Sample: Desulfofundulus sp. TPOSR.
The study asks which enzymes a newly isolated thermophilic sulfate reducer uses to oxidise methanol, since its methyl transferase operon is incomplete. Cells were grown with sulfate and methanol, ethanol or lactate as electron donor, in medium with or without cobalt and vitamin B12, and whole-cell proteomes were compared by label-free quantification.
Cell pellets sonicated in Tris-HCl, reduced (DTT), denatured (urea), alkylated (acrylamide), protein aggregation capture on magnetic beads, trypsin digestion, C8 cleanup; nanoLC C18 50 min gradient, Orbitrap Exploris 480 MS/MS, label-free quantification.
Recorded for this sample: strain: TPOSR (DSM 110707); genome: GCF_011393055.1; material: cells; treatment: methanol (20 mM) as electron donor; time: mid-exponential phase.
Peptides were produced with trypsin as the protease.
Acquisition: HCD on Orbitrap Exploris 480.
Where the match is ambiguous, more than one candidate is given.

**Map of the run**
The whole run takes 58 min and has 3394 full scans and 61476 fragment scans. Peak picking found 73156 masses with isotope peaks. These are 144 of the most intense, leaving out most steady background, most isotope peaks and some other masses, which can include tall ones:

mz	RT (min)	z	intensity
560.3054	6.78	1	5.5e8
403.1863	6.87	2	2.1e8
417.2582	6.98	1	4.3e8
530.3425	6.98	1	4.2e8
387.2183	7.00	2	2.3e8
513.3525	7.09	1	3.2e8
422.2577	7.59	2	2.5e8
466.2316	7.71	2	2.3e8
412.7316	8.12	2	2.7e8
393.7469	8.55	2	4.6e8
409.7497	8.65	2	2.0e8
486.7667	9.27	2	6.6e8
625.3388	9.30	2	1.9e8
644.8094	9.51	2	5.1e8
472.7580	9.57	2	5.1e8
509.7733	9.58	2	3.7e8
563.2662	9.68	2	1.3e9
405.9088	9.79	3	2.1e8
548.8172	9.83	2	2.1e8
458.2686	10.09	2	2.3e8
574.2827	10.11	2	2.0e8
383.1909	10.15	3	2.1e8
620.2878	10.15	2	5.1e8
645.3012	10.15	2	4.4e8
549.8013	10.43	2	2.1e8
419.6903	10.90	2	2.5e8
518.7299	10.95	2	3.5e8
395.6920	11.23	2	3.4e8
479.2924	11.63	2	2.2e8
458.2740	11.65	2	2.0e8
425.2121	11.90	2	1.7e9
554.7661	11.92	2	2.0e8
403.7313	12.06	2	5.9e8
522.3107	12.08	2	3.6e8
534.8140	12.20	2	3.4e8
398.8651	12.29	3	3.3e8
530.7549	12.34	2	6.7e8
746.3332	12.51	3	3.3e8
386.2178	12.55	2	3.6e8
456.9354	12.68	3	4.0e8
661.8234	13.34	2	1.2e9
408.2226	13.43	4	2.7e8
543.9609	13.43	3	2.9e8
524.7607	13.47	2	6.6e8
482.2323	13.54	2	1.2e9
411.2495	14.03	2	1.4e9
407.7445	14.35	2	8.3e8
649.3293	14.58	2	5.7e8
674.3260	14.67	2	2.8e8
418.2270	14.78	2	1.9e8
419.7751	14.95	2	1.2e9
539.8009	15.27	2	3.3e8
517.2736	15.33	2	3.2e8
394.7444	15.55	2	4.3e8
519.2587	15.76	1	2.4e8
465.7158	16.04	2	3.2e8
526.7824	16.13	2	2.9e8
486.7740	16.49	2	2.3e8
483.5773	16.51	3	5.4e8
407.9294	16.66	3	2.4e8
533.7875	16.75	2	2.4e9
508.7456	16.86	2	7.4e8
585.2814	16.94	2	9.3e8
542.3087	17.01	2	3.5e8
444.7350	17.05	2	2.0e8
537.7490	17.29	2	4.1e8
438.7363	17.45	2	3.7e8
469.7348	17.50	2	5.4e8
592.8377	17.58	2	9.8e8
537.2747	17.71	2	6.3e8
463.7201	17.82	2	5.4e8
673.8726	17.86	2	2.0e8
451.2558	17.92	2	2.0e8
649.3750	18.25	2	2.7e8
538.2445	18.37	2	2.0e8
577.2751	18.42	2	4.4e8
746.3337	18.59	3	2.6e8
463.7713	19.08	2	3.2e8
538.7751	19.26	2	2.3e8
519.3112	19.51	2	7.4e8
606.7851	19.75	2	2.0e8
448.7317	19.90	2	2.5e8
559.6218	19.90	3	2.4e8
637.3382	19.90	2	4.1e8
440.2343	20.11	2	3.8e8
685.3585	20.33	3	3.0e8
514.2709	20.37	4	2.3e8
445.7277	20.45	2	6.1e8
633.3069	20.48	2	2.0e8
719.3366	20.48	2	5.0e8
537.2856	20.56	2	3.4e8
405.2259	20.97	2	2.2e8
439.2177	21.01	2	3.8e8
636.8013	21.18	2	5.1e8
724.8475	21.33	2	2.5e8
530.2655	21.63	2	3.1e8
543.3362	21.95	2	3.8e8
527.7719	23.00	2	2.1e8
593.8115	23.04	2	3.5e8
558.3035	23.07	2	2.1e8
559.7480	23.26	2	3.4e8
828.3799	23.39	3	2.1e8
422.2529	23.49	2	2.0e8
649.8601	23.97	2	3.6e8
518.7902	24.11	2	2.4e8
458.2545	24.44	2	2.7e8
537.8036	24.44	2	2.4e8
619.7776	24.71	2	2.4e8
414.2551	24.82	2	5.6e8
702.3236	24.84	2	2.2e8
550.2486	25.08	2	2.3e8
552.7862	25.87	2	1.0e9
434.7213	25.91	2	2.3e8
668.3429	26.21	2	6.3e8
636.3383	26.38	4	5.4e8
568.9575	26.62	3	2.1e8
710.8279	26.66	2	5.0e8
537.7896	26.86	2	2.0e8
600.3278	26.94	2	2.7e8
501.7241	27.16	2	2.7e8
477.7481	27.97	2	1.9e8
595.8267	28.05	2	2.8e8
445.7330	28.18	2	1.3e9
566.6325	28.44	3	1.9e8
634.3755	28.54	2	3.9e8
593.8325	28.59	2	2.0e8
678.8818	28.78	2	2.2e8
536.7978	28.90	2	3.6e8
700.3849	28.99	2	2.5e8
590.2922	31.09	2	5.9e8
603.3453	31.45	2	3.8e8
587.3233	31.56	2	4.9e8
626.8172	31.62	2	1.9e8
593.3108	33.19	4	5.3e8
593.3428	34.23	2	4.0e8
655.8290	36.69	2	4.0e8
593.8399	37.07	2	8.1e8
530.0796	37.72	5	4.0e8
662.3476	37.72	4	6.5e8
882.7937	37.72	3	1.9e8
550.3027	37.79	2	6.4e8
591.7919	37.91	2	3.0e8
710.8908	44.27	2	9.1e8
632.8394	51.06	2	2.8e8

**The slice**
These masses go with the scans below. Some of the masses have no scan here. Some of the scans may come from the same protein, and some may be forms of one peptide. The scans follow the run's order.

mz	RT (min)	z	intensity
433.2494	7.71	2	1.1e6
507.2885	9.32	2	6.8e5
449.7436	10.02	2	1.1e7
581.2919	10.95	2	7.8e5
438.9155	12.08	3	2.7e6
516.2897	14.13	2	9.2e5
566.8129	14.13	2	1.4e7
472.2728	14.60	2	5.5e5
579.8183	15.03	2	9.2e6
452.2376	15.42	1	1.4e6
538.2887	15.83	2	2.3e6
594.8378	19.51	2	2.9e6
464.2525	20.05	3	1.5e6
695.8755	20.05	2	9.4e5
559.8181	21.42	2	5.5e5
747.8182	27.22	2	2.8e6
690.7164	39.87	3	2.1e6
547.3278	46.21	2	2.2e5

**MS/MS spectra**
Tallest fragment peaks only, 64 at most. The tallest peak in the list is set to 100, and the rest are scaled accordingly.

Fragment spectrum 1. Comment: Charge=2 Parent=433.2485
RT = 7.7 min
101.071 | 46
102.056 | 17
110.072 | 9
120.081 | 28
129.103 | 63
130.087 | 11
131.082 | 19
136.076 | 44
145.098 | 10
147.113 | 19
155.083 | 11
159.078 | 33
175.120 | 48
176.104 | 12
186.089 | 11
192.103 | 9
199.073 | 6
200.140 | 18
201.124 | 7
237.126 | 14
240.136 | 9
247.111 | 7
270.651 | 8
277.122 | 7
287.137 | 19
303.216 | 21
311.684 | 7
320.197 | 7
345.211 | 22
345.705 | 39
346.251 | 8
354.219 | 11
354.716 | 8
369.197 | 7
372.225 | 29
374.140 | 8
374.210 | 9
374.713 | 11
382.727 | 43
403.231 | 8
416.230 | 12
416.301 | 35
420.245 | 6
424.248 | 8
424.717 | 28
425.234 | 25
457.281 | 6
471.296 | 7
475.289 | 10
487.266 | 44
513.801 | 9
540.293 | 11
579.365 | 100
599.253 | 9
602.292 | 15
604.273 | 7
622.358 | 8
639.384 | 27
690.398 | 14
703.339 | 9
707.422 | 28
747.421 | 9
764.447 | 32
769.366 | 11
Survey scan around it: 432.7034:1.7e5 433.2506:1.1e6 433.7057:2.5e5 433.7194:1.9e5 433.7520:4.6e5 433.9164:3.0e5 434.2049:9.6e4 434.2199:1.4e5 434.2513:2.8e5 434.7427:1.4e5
Proposed peptide: TGQYIKR [90%]
Protein: Elongation factor P (efp, A0A1M6GIG3, Desulfofundulus thermosubterraneus)
Peak labels:
579.365	y(4)
175.120	y(1)
101.071	imm(Q)
136.076	imm(Y)
382.727	y(6) 2+
345.705	y(5)-NH3 2+
416.301	y(3)
159.078	b(2)
764.447	y(6)
707.422	y(5)
303.216	y(2)
287.137	b(3)
131.082	a(2)
690.398	y(5)-NH3
186.089	GQ internal
354.219	y(5) 2+
747.421	y(6)-NH3
374.210	y(6)-NH3 2+
424.248	prec-H2O 2+

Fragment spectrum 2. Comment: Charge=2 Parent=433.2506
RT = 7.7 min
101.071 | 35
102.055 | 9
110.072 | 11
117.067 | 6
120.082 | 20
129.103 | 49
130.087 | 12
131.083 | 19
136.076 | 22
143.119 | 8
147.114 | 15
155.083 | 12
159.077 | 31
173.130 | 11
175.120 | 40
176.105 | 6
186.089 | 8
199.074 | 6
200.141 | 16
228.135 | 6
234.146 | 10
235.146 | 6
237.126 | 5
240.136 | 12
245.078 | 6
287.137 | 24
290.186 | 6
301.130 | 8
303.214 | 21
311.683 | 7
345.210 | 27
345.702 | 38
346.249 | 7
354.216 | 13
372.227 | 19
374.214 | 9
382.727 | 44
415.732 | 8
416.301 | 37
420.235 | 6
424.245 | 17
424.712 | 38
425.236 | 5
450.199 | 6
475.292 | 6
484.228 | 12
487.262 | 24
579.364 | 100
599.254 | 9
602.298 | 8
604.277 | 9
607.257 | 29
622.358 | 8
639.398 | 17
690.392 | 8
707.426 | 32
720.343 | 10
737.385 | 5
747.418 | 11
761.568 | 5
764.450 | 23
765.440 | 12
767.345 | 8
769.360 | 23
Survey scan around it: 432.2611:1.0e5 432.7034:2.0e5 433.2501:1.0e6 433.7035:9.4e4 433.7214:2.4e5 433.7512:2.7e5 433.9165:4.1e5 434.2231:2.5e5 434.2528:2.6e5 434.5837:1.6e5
Same precursor as scan 1 and at about the same time. The peaks in common include that scan's y(1), y(2), y(3), y(4), y(5), y(5) 2+, y(6) and y(6) 2+.
Proposed peptide: TGQYIKR [99%]
Protein: Elongation factor P (efp, A0A1M6GIG3, Desulfofundulus thermosubterraneus)
Peak labels:
579.364	y(4)
382.727	y(6) 2+
175.120	y(1)
345.702	y(5)-NH3 2+
416.301	y(3)
101.071	imm(Q)
707.426	y(5)
159.077	b(2)
287.137	b(3)
764.450	y(6)
136.076	imm(Y)
303.214	y(2)
131.083	a(2)
424.245	prec-H2O 2+
354.216	y(5) 2+
747.418	y(6)-NH3
374.214	y(6)-NH3 2+
186.089	GQ internal
690.392	y(5)-NH3
450.199	b(4)
290.186	y(4) 2+

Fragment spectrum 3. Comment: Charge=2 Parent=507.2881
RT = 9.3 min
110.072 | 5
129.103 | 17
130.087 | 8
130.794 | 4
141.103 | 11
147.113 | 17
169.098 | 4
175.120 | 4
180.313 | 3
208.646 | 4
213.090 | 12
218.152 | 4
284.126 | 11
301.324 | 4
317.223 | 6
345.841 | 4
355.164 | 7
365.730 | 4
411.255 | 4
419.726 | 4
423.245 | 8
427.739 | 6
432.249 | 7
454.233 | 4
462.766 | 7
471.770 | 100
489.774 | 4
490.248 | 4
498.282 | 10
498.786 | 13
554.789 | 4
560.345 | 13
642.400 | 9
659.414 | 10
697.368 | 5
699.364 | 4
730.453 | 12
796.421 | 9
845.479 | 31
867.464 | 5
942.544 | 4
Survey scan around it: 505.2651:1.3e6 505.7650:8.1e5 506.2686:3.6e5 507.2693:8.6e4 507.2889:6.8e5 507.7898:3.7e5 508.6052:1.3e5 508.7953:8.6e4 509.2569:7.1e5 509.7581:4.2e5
Proposed peptide: APDAVKDVAK [99%]
Protein: Immunoglobulin-like domain of spore germination (SAMN02745219_01996, A0A1M6HEX4, Desulfofundulus thermosubterraneus)
Peak labels:
471.770	y(9) 2+
845.479	y(8)
147.113	y(1)
129.103	y(1)-H2O
560.345	y(5)
730.453	y(7)
213.090	PD internal
284.126	b(3)
141.103	a(2)
659.414	y(6)
498.282	prec-H2O 2+
796.421	b(8)
423.245	y(8) 2+
130.087	y(1)-NH3
462.766	y(9)-H2O 2+
432.249	y(4)
355.164	b(4)
317.223	y(3)
867.464	b(9)
169.098	b(2)
454.233	b(5)
365.730	y(7) 2+
218.152	y(2)

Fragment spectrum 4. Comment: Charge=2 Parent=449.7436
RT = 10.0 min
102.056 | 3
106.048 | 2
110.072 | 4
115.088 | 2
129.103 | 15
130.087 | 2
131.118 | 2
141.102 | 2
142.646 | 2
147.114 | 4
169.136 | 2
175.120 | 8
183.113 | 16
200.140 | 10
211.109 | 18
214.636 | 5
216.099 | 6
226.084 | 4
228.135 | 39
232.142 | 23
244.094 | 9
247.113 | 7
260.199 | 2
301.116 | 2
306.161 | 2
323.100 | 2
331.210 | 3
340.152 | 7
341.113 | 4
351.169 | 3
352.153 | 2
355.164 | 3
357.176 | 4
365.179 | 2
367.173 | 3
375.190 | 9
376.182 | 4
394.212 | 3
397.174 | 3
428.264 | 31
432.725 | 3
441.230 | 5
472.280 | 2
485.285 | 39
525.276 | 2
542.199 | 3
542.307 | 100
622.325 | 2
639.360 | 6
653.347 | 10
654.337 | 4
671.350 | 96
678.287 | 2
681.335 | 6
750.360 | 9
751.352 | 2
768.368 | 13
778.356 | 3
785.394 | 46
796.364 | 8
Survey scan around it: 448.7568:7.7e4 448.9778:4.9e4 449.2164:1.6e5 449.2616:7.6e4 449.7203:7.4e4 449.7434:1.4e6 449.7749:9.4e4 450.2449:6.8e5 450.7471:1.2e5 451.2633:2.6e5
Proposed peptide: LNEGGPVGR [99%]
Protein: TIGR00255 family protein (SAMN02745219_00478, A0A1M6BQM2, Desulfofundulus thermosubterraneus)
Peak labels:
542.307	y(6)
671.350	y(7)
785.394	y(8)
228.135	b(2)
485.285	y(5)
428.264	y(4)
232.142	y(2)
211.109	b(2)-NH3
768.368	y(8)-NH3
200.140	a(2)
244.094	NE internal
175.120	y(1)
340.152	b(3)-NH3
216.099	NE-CO internal
214.636	y(4) 2+
441.230	prec-NH3 2+
357.176	b(3)
226.084	NE-H2O internal
331.210	y(3)
102.056	imm(E)
397.174	b(4)-NH3
525.276	y(6)-NH3
301.116	NEG internal

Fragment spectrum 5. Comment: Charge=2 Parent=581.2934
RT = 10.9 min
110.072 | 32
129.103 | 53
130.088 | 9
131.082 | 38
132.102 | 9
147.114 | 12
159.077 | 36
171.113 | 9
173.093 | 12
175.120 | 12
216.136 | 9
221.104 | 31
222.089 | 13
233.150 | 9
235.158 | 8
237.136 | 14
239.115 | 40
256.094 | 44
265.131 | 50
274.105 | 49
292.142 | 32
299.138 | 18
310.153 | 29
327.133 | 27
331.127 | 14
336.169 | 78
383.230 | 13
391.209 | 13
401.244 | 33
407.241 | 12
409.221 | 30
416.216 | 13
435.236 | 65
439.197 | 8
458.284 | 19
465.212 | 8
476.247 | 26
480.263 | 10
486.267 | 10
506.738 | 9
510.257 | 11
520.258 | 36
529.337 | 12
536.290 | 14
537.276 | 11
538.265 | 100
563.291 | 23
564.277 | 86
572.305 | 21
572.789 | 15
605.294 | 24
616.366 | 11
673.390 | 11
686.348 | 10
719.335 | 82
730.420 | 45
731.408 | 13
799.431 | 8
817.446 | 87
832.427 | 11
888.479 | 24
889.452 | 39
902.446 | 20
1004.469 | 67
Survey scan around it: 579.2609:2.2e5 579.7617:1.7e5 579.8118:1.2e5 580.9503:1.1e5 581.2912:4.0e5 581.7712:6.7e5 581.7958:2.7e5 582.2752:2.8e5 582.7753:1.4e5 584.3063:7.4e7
Proposed peptide: GDTASGGSKPATL [99%]
Protein: Elongation factor P (efp, A0A1M6GIG3, Desulfofundulus thermosubterraneus)
Peak labels:
817.446	y(9)
274.105	b(3)
730.420	y(8)
256.094	b(3)-H2O
401.244	y(4)
409.221	y(9) 2+
327.133	b(4)-H2O
888.479	y(10)
383.230	y(4)-H2O
529.337	y(5)
616.366	y(6)
673.390	y(7)
486.267	y(11)-H2O 2+
132.102	y(1)
506.738	b(12)-H2O 2+
233.150	y(2)
799.431	y(9)-H2O

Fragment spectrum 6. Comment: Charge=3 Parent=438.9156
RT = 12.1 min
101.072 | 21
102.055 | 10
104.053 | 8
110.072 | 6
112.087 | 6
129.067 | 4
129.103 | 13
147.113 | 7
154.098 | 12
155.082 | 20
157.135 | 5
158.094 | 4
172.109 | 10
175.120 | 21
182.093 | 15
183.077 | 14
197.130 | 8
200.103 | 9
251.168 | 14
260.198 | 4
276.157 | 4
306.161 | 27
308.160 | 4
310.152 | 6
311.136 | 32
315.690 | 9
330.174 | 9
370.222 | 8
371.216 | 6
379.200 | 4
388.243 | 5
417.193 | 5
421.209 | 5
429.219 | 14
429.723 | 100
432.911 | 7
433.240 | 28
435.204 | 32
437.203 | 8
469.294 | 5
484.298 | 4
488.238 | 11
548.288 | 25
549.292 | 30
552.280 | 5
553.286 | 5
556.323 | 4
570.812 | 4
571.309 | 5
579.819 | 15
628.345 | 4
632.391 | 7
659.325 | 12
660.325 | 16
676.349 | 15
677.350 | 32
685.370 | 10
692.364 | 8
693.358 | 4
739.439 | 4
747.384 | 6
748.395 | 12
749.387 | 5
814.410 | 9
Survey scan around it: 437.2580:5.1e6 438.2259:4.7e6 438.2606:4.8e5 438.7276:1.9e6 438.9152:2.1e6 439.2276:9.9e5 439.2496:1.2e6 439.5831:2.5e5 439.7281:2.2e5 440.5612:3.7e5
Proposed peptide: RNVVSEEIGRR [99%]
Protein: Serine--tRNA ligase (serS, A0A1M6LFE2, Desulfofundulus thermosubterraneus)
Peak labels:
433.240	prec-NH3 3+
175.120	y(1)
579.819	y(10) 2+
251.168	y(4) 2+
685.370	b(6)
102.055	imm(E)
315.690	y(5) 2+
814.410	b(7)
370.222	b(3)
432.911	prec-H2O 3+
371.216	y(3)-NH3
112.087	imm(R-NH3)
469.294	b(4)
571.309	y(10)-NH3 2+
388.243	y(3)
556.323	b(5)
570.812	b(10) 2+
484.298	y(4)-NH3
158.094	y(1)-NH3

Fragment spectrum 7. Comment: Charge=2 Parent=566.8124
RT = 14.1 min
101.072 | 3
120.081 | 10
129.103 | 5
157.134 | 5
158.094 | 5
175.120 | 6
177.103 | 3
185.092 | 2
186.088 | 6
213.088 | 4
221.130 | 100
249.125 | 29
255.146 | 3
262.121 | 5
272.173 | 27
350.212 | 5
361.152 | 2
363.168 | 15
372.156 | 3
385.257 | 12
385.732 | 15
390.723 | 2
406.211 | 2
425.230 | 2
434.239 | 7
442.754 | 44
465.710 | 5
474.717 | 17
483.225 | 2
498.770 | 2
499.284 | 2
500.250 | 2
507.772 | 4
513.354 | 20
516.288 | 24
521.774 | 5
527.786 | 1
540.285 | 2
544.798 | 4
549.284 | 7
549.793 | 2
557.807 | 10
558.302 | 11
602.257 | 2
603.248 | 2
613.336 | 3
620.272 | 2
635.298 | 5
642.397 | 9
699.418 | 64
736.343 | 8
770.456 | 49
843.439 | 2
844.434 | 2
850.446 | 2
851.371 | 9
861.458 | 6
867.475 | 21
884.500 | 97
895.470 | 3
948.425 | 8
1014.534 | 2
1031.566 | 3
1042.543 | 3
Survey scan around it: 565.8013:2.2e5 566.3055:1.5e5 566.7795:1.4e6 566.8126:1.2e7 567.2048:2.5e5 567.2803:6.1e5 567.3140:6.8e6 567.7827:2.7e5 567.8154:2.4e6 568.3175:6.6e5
Proposed peptide: TFNAGEKIPR [99%]
Protein: Elongation factor P (efp, A0A1M6GIG3, Desulfofundulus thermosubterraneus)
Peak labels:
221.130	a(2)
884.500	y(8)
699.418	y(6)
770.456	y(7)
442.754	y(8) 2+
249.125	b(2)
272.173	y(2)
516.288	y(9) 2+
867.475	y(8)-NH3
513.354	y(4)
363.168	b(3)
385.732	y(7) 2+
385.257	y(3)
558.302	prec-NH3 2+
557.807	prec-H2O 2+
120.081	imm(F)
642.397	y(5)
434.239	y(8)-NH3 2+
186.088	NA internal
861.458	b(8)
175.120	y(1)
262.121	FN internal
350.212	y(6) 2+
158.094	y(1)-NH3
507.772	y(9)-NH3 2+
255.146	y(2)-NH3
1031.566	y(9)
372.156	NAGE internal
1014.534	y(9)-NH3
620.272	b(6)
603.248	b(6)-NH3
843.439	b(8)-H2O
602.257	b(6)-H2O

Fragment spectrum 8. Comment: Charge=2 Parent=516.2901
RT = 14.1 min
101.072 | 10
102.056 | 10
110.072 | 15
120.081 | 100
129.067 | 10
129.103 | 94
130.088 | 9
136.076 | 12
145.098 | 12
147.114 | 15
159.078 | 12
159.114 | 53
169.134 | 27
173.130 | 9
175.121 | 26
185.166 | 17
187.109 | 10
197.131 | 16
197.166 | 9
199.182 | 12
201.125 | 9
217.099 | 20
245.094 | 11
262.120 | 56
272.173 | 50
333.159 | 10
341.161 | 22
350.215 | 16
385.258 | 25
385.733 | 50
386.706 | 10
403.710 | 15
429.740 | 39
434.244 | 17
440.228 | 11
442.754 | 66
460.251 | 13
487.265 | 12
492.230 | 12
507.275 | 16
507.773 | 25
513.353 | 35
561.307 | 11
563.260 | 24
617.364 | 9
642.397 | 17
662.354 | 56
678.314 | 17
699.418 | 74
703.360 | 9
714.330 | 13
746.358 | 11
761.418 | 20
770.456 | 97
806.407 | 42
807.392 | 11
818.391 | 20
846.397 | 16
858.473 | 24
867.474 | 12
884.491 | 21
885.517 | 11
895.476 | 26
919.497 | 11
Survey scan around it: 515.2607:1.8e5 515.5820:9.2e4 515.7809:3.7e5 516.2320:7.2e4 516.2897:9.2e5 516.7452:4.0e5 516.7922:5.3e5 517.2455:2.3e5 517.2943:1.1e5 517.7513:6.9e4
Relative to scan 7, the neutral mass is about 101.04 Da lighter. The two peak together, so the shorter may have broken off the longer in the ion source. The peaks in common include that scan's y(3), y(4), y(5), y(6), y(6) 2+, y(7), y(7) 2+ and y(8) 2+. Shifted by that mass: that scan's b(3) to 262.120 (b(2) here).
Proposed peptide: FNAGEKIPR [99%]
Protein: Elongation factor P (efp, A0A1M6GIG3, Desulfofundulus thermosubterraneus)
Peak labels:
120.081	imm(F)
770.456	y(7)
699.418	y(6)
442.754	y(8) 2+
262.120	b(2)
272.173	y(2)
385.733	y(7) 2+
513.353	y(4)
175.121	y(1)
385.258	y(3)
507.773	prec-NH3 2+
642.397	y(5)
434.244	y(8)-NH3 2+
350.215	y(6) 2+
867.474	y(8)-NH3
245.094	b(2)-NH3
333.159	b(3)
129.067	AG internal
101.072	AG-CO internal
102.056	imm(E)

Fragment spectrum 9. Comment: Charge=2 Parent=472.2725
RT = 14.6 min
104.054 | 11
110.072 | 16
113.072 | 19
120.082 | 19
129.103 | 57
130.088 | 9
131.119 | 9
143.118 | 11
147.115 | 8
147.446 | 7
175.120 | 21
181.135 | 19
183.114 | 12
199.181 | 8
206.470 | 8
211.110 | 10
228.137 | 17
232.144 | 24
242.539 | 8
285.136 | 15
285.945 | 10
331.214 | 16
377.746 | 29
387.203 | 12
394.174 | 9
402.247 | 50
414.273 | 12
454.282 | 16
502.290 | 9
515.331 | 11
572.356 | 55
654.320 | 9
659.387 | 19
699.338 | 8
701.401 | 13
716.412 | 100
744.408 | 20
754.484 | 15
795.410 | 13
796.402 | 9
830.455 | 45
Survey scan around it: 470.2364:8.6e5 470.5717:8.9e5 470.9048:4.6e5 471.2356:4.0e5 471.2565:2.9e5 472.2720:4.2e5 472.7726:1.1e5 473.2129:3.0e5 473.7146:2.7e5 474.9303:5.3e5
Proposed peptide: LNGSGLAVGR [99%]
Protein: Serine--tRNA ligase (serS, A0A1M6LFE2, Desulfofundulus thermosubterraneus)
Peak labels:
716.412	y(8)
572.356	y(6)
402.247	y(4)
830.455	y(9)
232.144	y(2)
175.120	y(1)
659.387	y(7)
228.137	b(2)
331.214	y(3)
515.331	y(5)
211.110	b(2)-NH3

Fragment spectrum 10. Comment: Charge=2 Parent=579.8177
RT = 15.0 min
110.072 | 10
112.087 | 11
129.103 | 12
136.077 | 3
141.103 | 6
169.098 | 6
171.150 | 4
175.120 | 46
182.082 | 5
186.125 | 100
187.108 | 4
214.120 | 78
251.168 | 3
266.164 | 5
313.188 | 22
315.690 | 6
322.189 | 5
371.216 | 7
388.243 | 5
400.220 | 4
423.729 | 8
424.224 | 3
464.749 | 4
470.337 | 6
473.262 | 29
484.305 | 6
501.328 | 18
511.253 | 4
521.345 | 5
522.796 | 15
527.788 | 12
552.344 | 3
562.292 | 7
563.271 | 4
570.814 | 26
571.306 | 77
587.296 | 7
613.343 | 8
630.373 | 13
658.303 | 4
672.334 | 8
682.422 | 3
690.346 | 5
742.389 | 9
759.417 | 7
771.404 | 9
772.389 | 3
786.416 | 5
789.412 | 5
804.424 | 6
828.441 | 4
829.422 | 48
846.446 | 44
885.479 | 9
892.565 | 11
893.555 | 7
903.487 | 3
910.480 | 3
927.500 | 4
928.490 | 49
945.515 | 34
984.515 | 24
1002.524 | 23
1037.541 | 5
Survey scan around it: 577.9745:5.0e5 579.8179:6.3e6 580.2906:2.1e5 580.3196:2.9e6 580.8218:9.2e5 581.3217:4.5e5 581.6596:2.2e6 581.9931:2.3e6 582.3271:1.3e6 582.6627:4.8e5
Relative to scan 6, the neutral mass is about 156.10 Da lighter. Recurring here: scan 6's y(1), y(3) and y(5) 2+. Shifted by that mass: scan 6's b(3) to 214.120 (b(2) here), b(4) to 313.188 (b(3) here), b(5) to 400.220 (b(4) here), b(7) to 658.303 (b(6) here).
Proposed peptide: NVVSEEIGRR [99%]
Protein: Serine--tRNA ligase (serS, A0A1M6LFE2, Desulfofundulus thermosubterraneus)
Peak labels:
186.125	a(2)
214.120	b(2)
571.306	prec-NH3 2+
928.490	y(8)-NH3
829.422	y(7)-NH3
175.120	y(1)
846.446	y(7)
945.515	y(8)
473.262	y(8) 2+
570.814	prec-H2O 2+
984.515	b(9)
313.188	b(3)
501.328	y(4)
522.796	y(9) 2+
630.373	y(5)
112.087	imm(R-NH3)
742.389	y(6)-NH3
423.729	y(7) 2+
613.343	y(5)-NH3
759.417	y(6)
371.216	y(3)-NH3
169.098	VS-H2O internal
315.690	y(5) 2+
484.305	y(4)-NH3
388.243	y(3)
828.441	y(7)-H2O
658.303	b(6)
511.253	b(5)-H2O
927.500	y(8)-H2O
464.749	y(8)-NH3 2+
400.220	b(4)
187.108	VS internal

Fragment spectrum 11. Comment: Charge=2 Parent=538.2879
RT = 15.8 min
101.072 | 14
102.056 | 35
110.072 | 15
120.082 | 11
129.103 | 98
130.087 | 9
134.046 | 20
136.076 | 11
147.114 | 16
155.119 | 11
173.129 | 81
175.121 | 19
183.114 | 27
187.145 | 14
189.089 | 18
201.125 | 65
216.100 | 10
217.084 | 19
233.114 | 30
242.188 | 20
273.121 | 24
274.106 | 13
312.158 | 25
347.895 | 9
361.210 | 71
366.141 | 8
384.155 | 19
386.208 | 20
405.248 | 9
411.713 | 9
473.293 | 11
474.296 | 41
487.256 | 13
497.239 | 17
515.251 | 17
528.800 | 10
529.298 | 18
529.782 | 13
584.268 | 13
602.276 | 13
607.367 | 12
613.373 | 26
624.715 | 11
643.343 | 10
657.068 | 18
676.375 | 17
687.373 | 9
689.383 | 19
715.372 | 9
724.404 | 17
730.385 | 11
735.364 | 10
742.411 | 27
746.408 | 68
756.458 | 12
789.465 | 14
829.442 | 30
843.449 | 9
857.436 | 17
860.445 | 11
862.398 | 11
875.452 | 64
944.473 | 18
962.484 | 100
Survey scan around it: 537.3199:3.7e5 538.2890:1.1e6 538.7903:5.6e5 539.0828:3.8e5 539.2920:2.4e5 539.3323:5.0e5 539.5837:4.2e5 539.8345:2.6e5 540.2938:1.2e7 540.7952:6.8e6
Proposed peptide: LSEGSQLKVD [99%]
Protein: TIGR00255 family protein (SAMN02745219_00478, A0A1M6BQM2, Desulfofundulus thermosubterraneus)
Peak labels:
962.484	y(9)
173.129	a(2)
361.210	y(3)
746.408	y(7)
201.125	b(2)
875.452	y(8)
474.296	y(4)
102.056	imm(E)
233.114	y(2)
183.114	b(2)-H2O
312.158	b(3)-H2O
273.121	GSQ internal
242.188	LK internal
386.208	GSQL internal
134.046	y(1)
689.383	y(6)
217.084	SE internal
189.089	SE-CO internal
944.473	y(9)-H2O
857.436	y(8)-H2O
101.072	imm(Q)
602.276	b(6)
584.268	b(6)-H2O
529.782	prec-NH3 2+
274.106	SEG internal
216.100	SQ internal
715.372	b(7)
687.373	a(7)

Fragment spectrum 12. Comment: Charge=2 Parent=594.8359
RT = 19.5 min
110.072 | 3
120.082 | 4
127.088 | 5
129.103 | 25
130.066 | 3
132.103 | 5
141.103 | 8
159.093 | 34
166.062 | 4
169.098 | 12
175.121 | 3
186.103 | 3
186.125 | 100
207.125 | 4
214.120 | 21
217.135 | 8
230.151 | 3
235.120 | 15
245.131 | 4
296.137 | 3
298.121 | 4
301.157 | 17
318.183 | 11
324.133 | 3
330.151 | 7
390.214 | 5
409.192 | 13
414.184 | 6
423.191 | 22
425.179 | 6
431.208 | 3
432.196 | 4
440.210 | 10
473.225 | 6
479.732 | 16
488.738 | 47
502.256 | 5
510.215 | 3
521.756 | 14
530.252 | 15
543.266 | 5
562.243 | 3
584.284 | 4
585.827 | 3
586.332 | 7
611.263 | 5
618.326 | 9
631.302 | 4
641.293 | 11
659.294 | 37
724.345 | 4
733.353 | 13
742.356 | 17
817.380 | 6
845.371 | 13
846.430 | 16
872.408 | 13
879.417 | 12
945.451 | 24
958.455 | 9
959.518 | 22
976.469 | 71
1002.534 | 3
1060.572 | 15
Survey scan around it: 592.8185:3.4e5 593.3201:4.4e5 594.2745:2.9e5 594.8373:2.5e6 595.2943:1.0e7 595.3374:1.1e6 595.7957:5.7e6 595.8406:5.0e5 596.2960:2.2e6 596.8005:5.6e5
Proposed peptide: KTLLDIDNTR [90%]
Protein: Keratin, type I cytoskeletal 9 (KRT9, P35527, Homo sapiens) (or a close relative), a common contaminant
Peak labels:
959.518	y(8)
301.157	y(5)-NH3 2+
846.430	y(7)
1060.572	y(9)
733.353	y(6)
618.326	y(5)
390.214	y(3)
585.827	prec-H2O 2+
230.151	b(2)
175.121	y(1)

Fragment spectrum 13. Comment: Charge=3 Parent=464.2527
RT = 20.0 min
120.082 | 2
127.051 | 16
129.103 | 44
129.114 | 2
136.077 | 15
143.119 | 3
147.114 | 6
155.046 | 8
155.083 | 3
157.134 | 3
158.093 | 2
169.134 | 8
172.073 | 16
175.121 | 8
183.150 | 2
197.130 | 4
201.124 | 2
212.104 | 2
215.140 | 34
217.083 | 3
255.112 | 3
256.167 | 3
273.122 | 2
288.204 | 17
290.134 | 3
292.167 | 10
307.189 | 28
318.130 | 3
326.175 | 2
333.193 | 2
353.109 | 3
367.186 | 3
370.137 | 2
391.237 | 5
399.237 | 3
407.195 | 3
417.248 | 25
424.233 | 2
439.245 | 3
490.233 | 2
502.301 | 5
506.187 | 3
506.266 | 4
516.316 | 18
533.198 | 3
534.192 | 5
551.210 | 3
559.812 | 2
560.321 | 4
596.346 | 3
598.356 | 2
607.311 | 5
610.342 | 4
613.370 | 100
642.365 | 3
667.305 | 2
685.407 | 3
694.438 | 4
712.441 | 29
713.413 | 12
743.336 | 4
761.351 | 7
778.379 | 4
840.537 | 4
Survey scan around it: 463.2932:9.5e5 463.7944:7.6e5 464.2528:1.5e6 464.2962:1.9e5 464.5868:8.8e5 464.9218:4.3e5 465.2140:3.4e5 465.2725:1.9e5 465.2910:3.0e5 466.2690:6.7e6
Proposed peptide: GNTDYKVPVEIR [99%]
Protein: Vancomycin resistance protein YoaR, contains peptidoglycan-binding and VanW domains (SAMN02745219_02277, A0A1M6ICK5, Desulfofundulus thermosubterraneus)
Peak labels:
613.370	y(5)
712.441	y(6)
307.189	y(5) 2+
417.248	y(3)
516.316	y(4)
288.204	y(2)
172.073	b(2)
136.077	imm(Y)
292.167	YK internal
155.046	b(2)-NH3
175.121	y(1)
169.134	VP-CO internal
761.351	b(7)-NH3
502.301	y(8) 2+
534.192	b(5)-NH3
391.237	YKV internal
610.342	y(10) 2+
506.266	DYKV internal
694.438	y(6)-H2O
778.379	b(7)
197.130	VP internal
840.537	y(7)
551.210	b(5)
399.237	y(3)-H2O
533.198	b(5)-H2O
596.346	y(5)-NH3
217.083	TD internal
255.112	b(3)-H2O
407.195	DYK internal
129.114	imm(R)
559.812	y(9) 2+
158.093	y(1)-NH3
326.175	PVE internal
370.137	b(4)-H2O
273.122	b(3)

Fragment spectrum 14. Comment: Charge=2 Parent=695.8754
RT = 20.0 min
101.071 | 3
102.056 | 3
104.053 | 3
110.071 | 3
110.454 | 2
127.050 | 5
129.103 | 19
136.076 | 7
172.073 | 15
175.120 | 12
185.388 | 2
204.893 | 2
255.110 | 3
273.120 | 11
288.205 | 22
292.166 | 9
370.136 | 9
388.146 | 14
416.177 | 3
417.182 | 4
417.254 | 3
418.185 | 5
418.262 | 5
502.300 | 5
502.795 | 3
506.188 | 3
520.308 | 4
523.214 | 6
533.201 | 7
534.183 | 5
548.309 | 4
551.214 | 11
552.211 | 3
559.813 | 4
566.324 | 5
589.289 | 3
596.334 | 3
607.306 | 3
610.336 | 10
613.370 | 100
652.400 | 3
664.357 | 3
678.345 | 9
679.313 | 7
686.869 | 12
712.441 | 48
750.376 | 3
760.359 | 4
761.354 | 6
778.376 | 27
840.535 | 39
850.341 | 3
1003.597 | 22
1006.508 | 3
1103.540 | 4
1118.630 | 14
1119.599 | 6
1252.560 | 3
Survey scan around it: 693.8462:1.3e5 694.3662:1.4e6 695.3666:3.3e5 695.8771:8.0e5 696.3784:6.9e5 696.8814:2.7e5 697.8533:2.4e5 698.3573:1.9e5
The same neutral mass as scan 13, at another charge and at about the same time. The peaks in common include scan 13's y(1), y(2), y(5), y(6), y(7), y(8) 2+, y(9) 2+ and y(10) 2+.
Proposed peptide: GNTDYKVPVEIR [99%]
Protein: Vancomycin resistance protein YoaR, contains peptidoglycan-binding and VanW domains (SAMN02745219_02277, A0A1M6ICK5, Desulfofundulus thermosubterraneus)
Peak labels:
613.370	y(5)
712.441	y(6)
840.535	y(7)
778.376	b(7)
1003.597	y(8)
288.205	y(2)
172.073	b(2)
388.146	b(4)
1118.630	y(9)
686.869	prec-H2O 2+
175.120	y(1)
551.214	b(5)
273.120	b(3)
610.336	y(10) 2+
292.166	YK internal
370.136	b(4)-H2O
679.313	b(6)
136.076	imm(Y)
533.201	b(5)-H2O
761.354	b(7)-NH3
523.214	a(5)
502.300	y(8) 2+
534.183	b(5)-NH3
1103.540	b(10)
559.813	y(9) 2+
760.359	b(7)-H2O
596.334	y(5)-NH3
255.110	b(3)-H2O
750.376	a(7)
102.056	imm(E)

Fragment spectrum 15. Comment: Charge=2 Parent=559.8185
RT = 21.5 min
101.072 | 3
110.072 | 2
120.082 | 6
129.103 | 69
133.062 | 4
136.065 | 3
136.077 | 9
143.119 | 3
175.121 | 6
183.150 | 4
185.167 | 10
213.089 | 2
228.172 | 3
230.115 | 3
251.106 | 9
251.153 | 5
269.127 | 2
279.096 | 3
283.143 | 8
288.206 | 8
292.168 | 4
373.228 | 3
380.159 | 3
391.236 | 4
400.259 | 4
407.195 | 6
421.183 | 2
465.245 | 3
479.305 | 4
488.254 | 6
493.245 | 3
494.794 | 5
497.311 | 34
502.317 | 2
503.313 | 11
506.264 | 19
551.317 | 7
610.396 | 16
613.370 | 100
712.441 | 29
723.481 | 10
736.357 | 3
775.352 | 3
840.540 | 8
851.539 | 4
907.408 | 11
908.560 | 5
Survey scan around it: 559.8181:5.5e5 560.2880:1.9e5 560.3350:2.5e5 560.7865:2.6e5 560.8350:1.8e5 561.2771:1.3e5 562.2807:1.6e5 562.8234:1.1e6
Compared with scan 14, this peptide measures about 272.11 Da lighter. Shared peaks include scan 14's y(1), y(2), y(5), y(6) and y(7). Moved by the same mass: that scan's b(5) to 279.096 (b(2) here), b(6) to 407.195 (b(3) here), b(7) to 506.264 (b(4) here).
Proposed peptide: DYKVPVEIR [99%]
Protein: Vancomycin resistance protein YoaR, contains peptidoglycan-binding and VanW domains (SAMN02745219_02277, A0A1M6ICK5, Desulfofundulus thermosubterraneus)
Peak labels:
613.370	y(5)
712.441	y(6)
506.264	b(4)
251.106	a(2)
136.077	imm(Y)
840.540	y(7)
288.206	y(2)
175.121	y(1)
488.254	b(4)-H2O
407.195	b(3)
292.168	YK internal
391.236	YKV internal
228.172	KV internal
279.096	b(2)

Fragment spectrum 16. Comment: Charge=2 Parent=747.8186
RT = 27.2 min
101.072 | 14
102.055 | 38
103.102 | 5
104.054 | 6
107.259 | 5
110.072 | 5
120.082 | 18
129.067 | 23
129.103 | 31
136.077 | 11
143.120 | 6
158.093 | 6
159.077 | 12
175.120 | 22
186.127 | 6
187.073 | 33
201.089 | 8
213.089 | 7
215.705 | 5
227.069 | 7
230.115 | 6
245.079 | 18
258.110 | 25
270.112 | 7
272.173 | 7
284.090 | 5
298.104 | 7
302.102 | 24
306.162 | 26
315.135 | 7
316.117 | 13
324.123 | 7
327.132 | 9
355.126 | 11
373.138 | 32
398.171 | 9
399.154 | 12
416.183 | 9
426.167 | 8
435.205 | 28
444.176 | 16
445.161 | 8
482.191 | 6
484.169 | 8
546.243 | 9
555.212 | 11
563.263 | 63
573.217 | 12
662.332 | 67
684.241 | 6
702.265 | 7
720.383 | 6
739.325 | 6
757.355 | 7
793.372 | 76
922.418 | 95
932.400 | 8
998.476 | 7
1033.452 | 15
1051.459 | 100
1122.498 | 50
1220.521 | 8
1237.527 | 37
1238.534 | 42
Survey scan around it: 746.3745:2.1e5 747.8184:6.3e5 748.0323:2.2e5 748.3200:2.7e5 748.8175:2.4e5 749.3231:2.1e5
Proposed peptide: AGEDAEEMVQEMR [99%]
Protein: Serine--tRNA ligase (serS, A0A1M6LFE2, Desulfofundulus thermosubterraneus)
Peak labels:
1051.459	y(8)
922.418	y(7)
793.372	y(6)
662.332	y(5)
563.263	y(4)
1122.498	y(9)
1238.534	y(10) iso1
102.055	imm(E)
1237.527	y(10)
187.073	GE internal
373.138	b(4)
435.205	y(3)
306.162	y(2)
258.110	b(3)
302.102	GED internal
129.067	b(2)
175.120	y(1)
245.079	ED internal
444.176	b(5)
1033.452	y(8)-H2O
101.072	a(2)
316.117	EDA internal
573.217	b(6)
159.077	GE-CO internal
555.212	b(6)-H2O
355.126	b(4)-H2O
416.183	a(5)
546.243	y(4)-NH3
201.089	AE internal
426.167	b(5)-H2O
445.161	EDAE internal
702.265	b(7)
298.104	EDA-H2O internal
227.069	ED-H2O internal
158.093	y(1)-NH3
230.115	a(3)
104.054	imm(M)
284.090	GED-H2O internal

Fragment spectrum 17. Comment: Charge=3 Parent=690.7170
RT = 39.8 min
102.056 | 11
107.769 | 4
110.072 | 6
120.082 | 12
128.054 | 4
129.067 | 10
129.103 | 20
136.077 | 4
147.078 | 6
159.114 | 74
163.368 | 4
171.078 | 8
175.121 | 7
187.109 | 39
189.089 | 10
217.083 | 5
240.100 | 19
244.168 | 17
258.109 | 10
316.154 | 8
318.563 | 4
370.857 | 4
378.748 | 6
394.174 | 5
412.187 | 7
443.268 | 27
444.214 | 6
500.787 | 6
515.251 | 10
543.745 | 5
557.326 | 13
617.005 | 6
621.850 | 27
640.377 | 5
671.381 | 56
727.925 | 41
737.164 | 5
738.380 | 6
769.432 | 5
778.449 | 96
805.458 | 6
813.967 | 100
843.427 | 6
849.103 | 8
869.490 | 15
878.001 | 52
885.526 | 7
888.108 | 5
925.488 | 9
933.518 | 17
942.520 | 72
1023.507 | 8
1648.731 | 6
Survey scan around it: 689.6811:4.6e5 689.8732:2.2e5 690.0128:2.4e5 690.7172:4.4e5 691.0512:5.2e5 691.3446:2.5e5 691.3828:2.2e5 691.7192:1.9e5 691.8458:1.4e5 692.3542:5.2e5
Proposed peptide: SVEQATLVEIDERVIAAAR [99%]
Protein: Polyamine aminopropyltransferase (speE, A0A1M6L4E5, Desulfofundulus thermosubterraneus)
Peak labels:
813.967	y(15) 2+
778.449	y(14) 2+
159.114	a(2)
942.520	y(17) 2+
671.381	y(12) 2+
878.001	y(16) 2+
727.925	y(13) 2+
187.109	b(2)
443.268	y(8) 2+
621.850	y(11) 2+
240.100	EQ-H2O internal
933.518	y(17)-H2O 2+
869.490	y(16)-NH3 2+
557.326	y(10) 2+
102.056	imm(E)
515.251	b(5)
258.109	EQ internal
316.154	b(3)
885.526	y(8)
175.121	y(1)
805.458	y(15)-NH3 2+
378.748	y(7) 2+
444.214	b(4)
500.787	y(9) 2+
769.432	y(14)-H2O 2+

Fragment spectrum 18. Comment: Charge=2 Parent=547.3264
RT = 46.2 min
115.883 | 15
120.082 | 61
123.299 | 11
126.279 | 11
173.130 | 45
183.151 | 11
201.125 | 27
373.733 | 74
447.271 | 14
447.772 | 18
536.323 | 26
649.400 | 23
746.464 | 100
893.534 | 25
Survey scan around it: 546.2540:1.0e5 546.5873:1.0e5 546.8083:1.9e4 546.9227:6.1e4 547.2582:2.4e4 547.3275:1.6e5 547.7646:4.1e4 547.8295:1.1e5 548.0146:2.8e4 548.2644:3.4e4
Proposed peptide: SIFPITRLF [99%]
Protein: Polyamine aminopropyltransferase (speE, A0A1M6L4E5, Desulfofundulus thermosubterraneus)
Peak labels:
746.464	y(6)
373.733	y(6) 2+
120.082	imm(F)
173.130	a(2)
201.125	b(2)
536.323	y(4)
893.534	y(7)
447.271	y(7) 2+

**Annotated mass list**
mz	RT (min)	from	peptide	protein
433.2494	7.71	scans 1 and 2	TGQYIKR	efp
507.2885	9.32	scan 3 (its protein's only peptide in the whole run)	APDAVKDVAK	Immunoglobulin-like domain of spore germination (A0A1M6HEX4) (rests on one peptide)
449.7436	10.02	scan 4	LNEGGPVGR	TIGR00255 family protein (A0A1M6BQM2)
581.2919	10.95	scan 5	GDTASGGSKPATL	efp
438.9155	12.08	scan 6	RNVVSEEIGRR	serS
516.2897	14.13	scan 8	FNAGEKIPR	efp
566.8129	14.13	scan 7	TFNAGEKIPR	efp
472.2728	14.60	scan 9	LNGSGLAVGR	serS
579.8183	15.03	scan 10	NVVSEEIGRR	serS
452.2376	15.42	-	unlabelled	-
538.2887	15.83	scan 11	LSEGSQLKVD	TIGR00255 family protein (A0A1M6BQM2)
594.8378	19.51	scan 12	KTLLDIDNTR	KRT9 of Homo sapiens (or a close relative), a contaminant
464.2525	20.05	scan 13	GNTDYKVPVEIR	Vancomycin resistance protein YoaR, contains peptidoglycan-binding and VanW domains (A0A1M6ICK5)
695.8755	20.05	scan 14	GNTDYKVPVEIR	Vancomycin resistance protein YoaR, contains peptidoglycan-binding and VanW domains (A0A1M6ICK5)
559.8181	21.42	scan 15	DYKVPVEIR	Vancomycin resistance protein YoaR, contains peptidoglycan-binding and VanW domains (A0A1M6ICK5)
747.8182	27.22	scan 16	AGEDAEEMVQEMR	serS
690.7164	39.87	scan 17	SVEQATLVEIDERVIAAAR	speE
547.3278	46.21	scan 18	SIFPITRLF	speE

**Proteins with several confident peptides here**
- Scans 1, 2, 5, 7 and 8: 4 peptides of Elongation factor P (efp, A0A1M6GIG3, Desulfofundulus thermosubterraneus). These scans cover residues 53-62, 142-154 and 178-184 of its 185 residues.
- Scans 4 and 11: 2 peptides of TIGR00255 family protein (SAMN02745219_00478, A0A1M6BQM2, Desulfofundulus thermosubterraneus). These scans cover residues 149-158 and 237-245 of its 292 residues.
- Scans 6, 9, 10 and 16: 4 peptides of Serine--tRNA ligase (serS, A0A1M6LFE2, Desulfofundulus thermosubterraneus). These scans cover residues 51-61, 64-76 and 380-389 of its 424 residues.
- Scans 13, 14 and 15: 2 peptides of Vancomycin resistance protein YoaR, contains peptidoglycan-binding and VanW domains (SAMN02745219_02277, A0A1M6ICK5, Desulfofundulus thermosubterraneus). These scans cover residues 362-373 of its 522 residues.
- Scans 17 and 18: 2 peptides of Polyamine aminopropyltransferase (speE, A0A1M6L4E5, Desulfofundulus thermosubterraneus). These scans cover residues 98-116 and 208-216 of its 277 residues.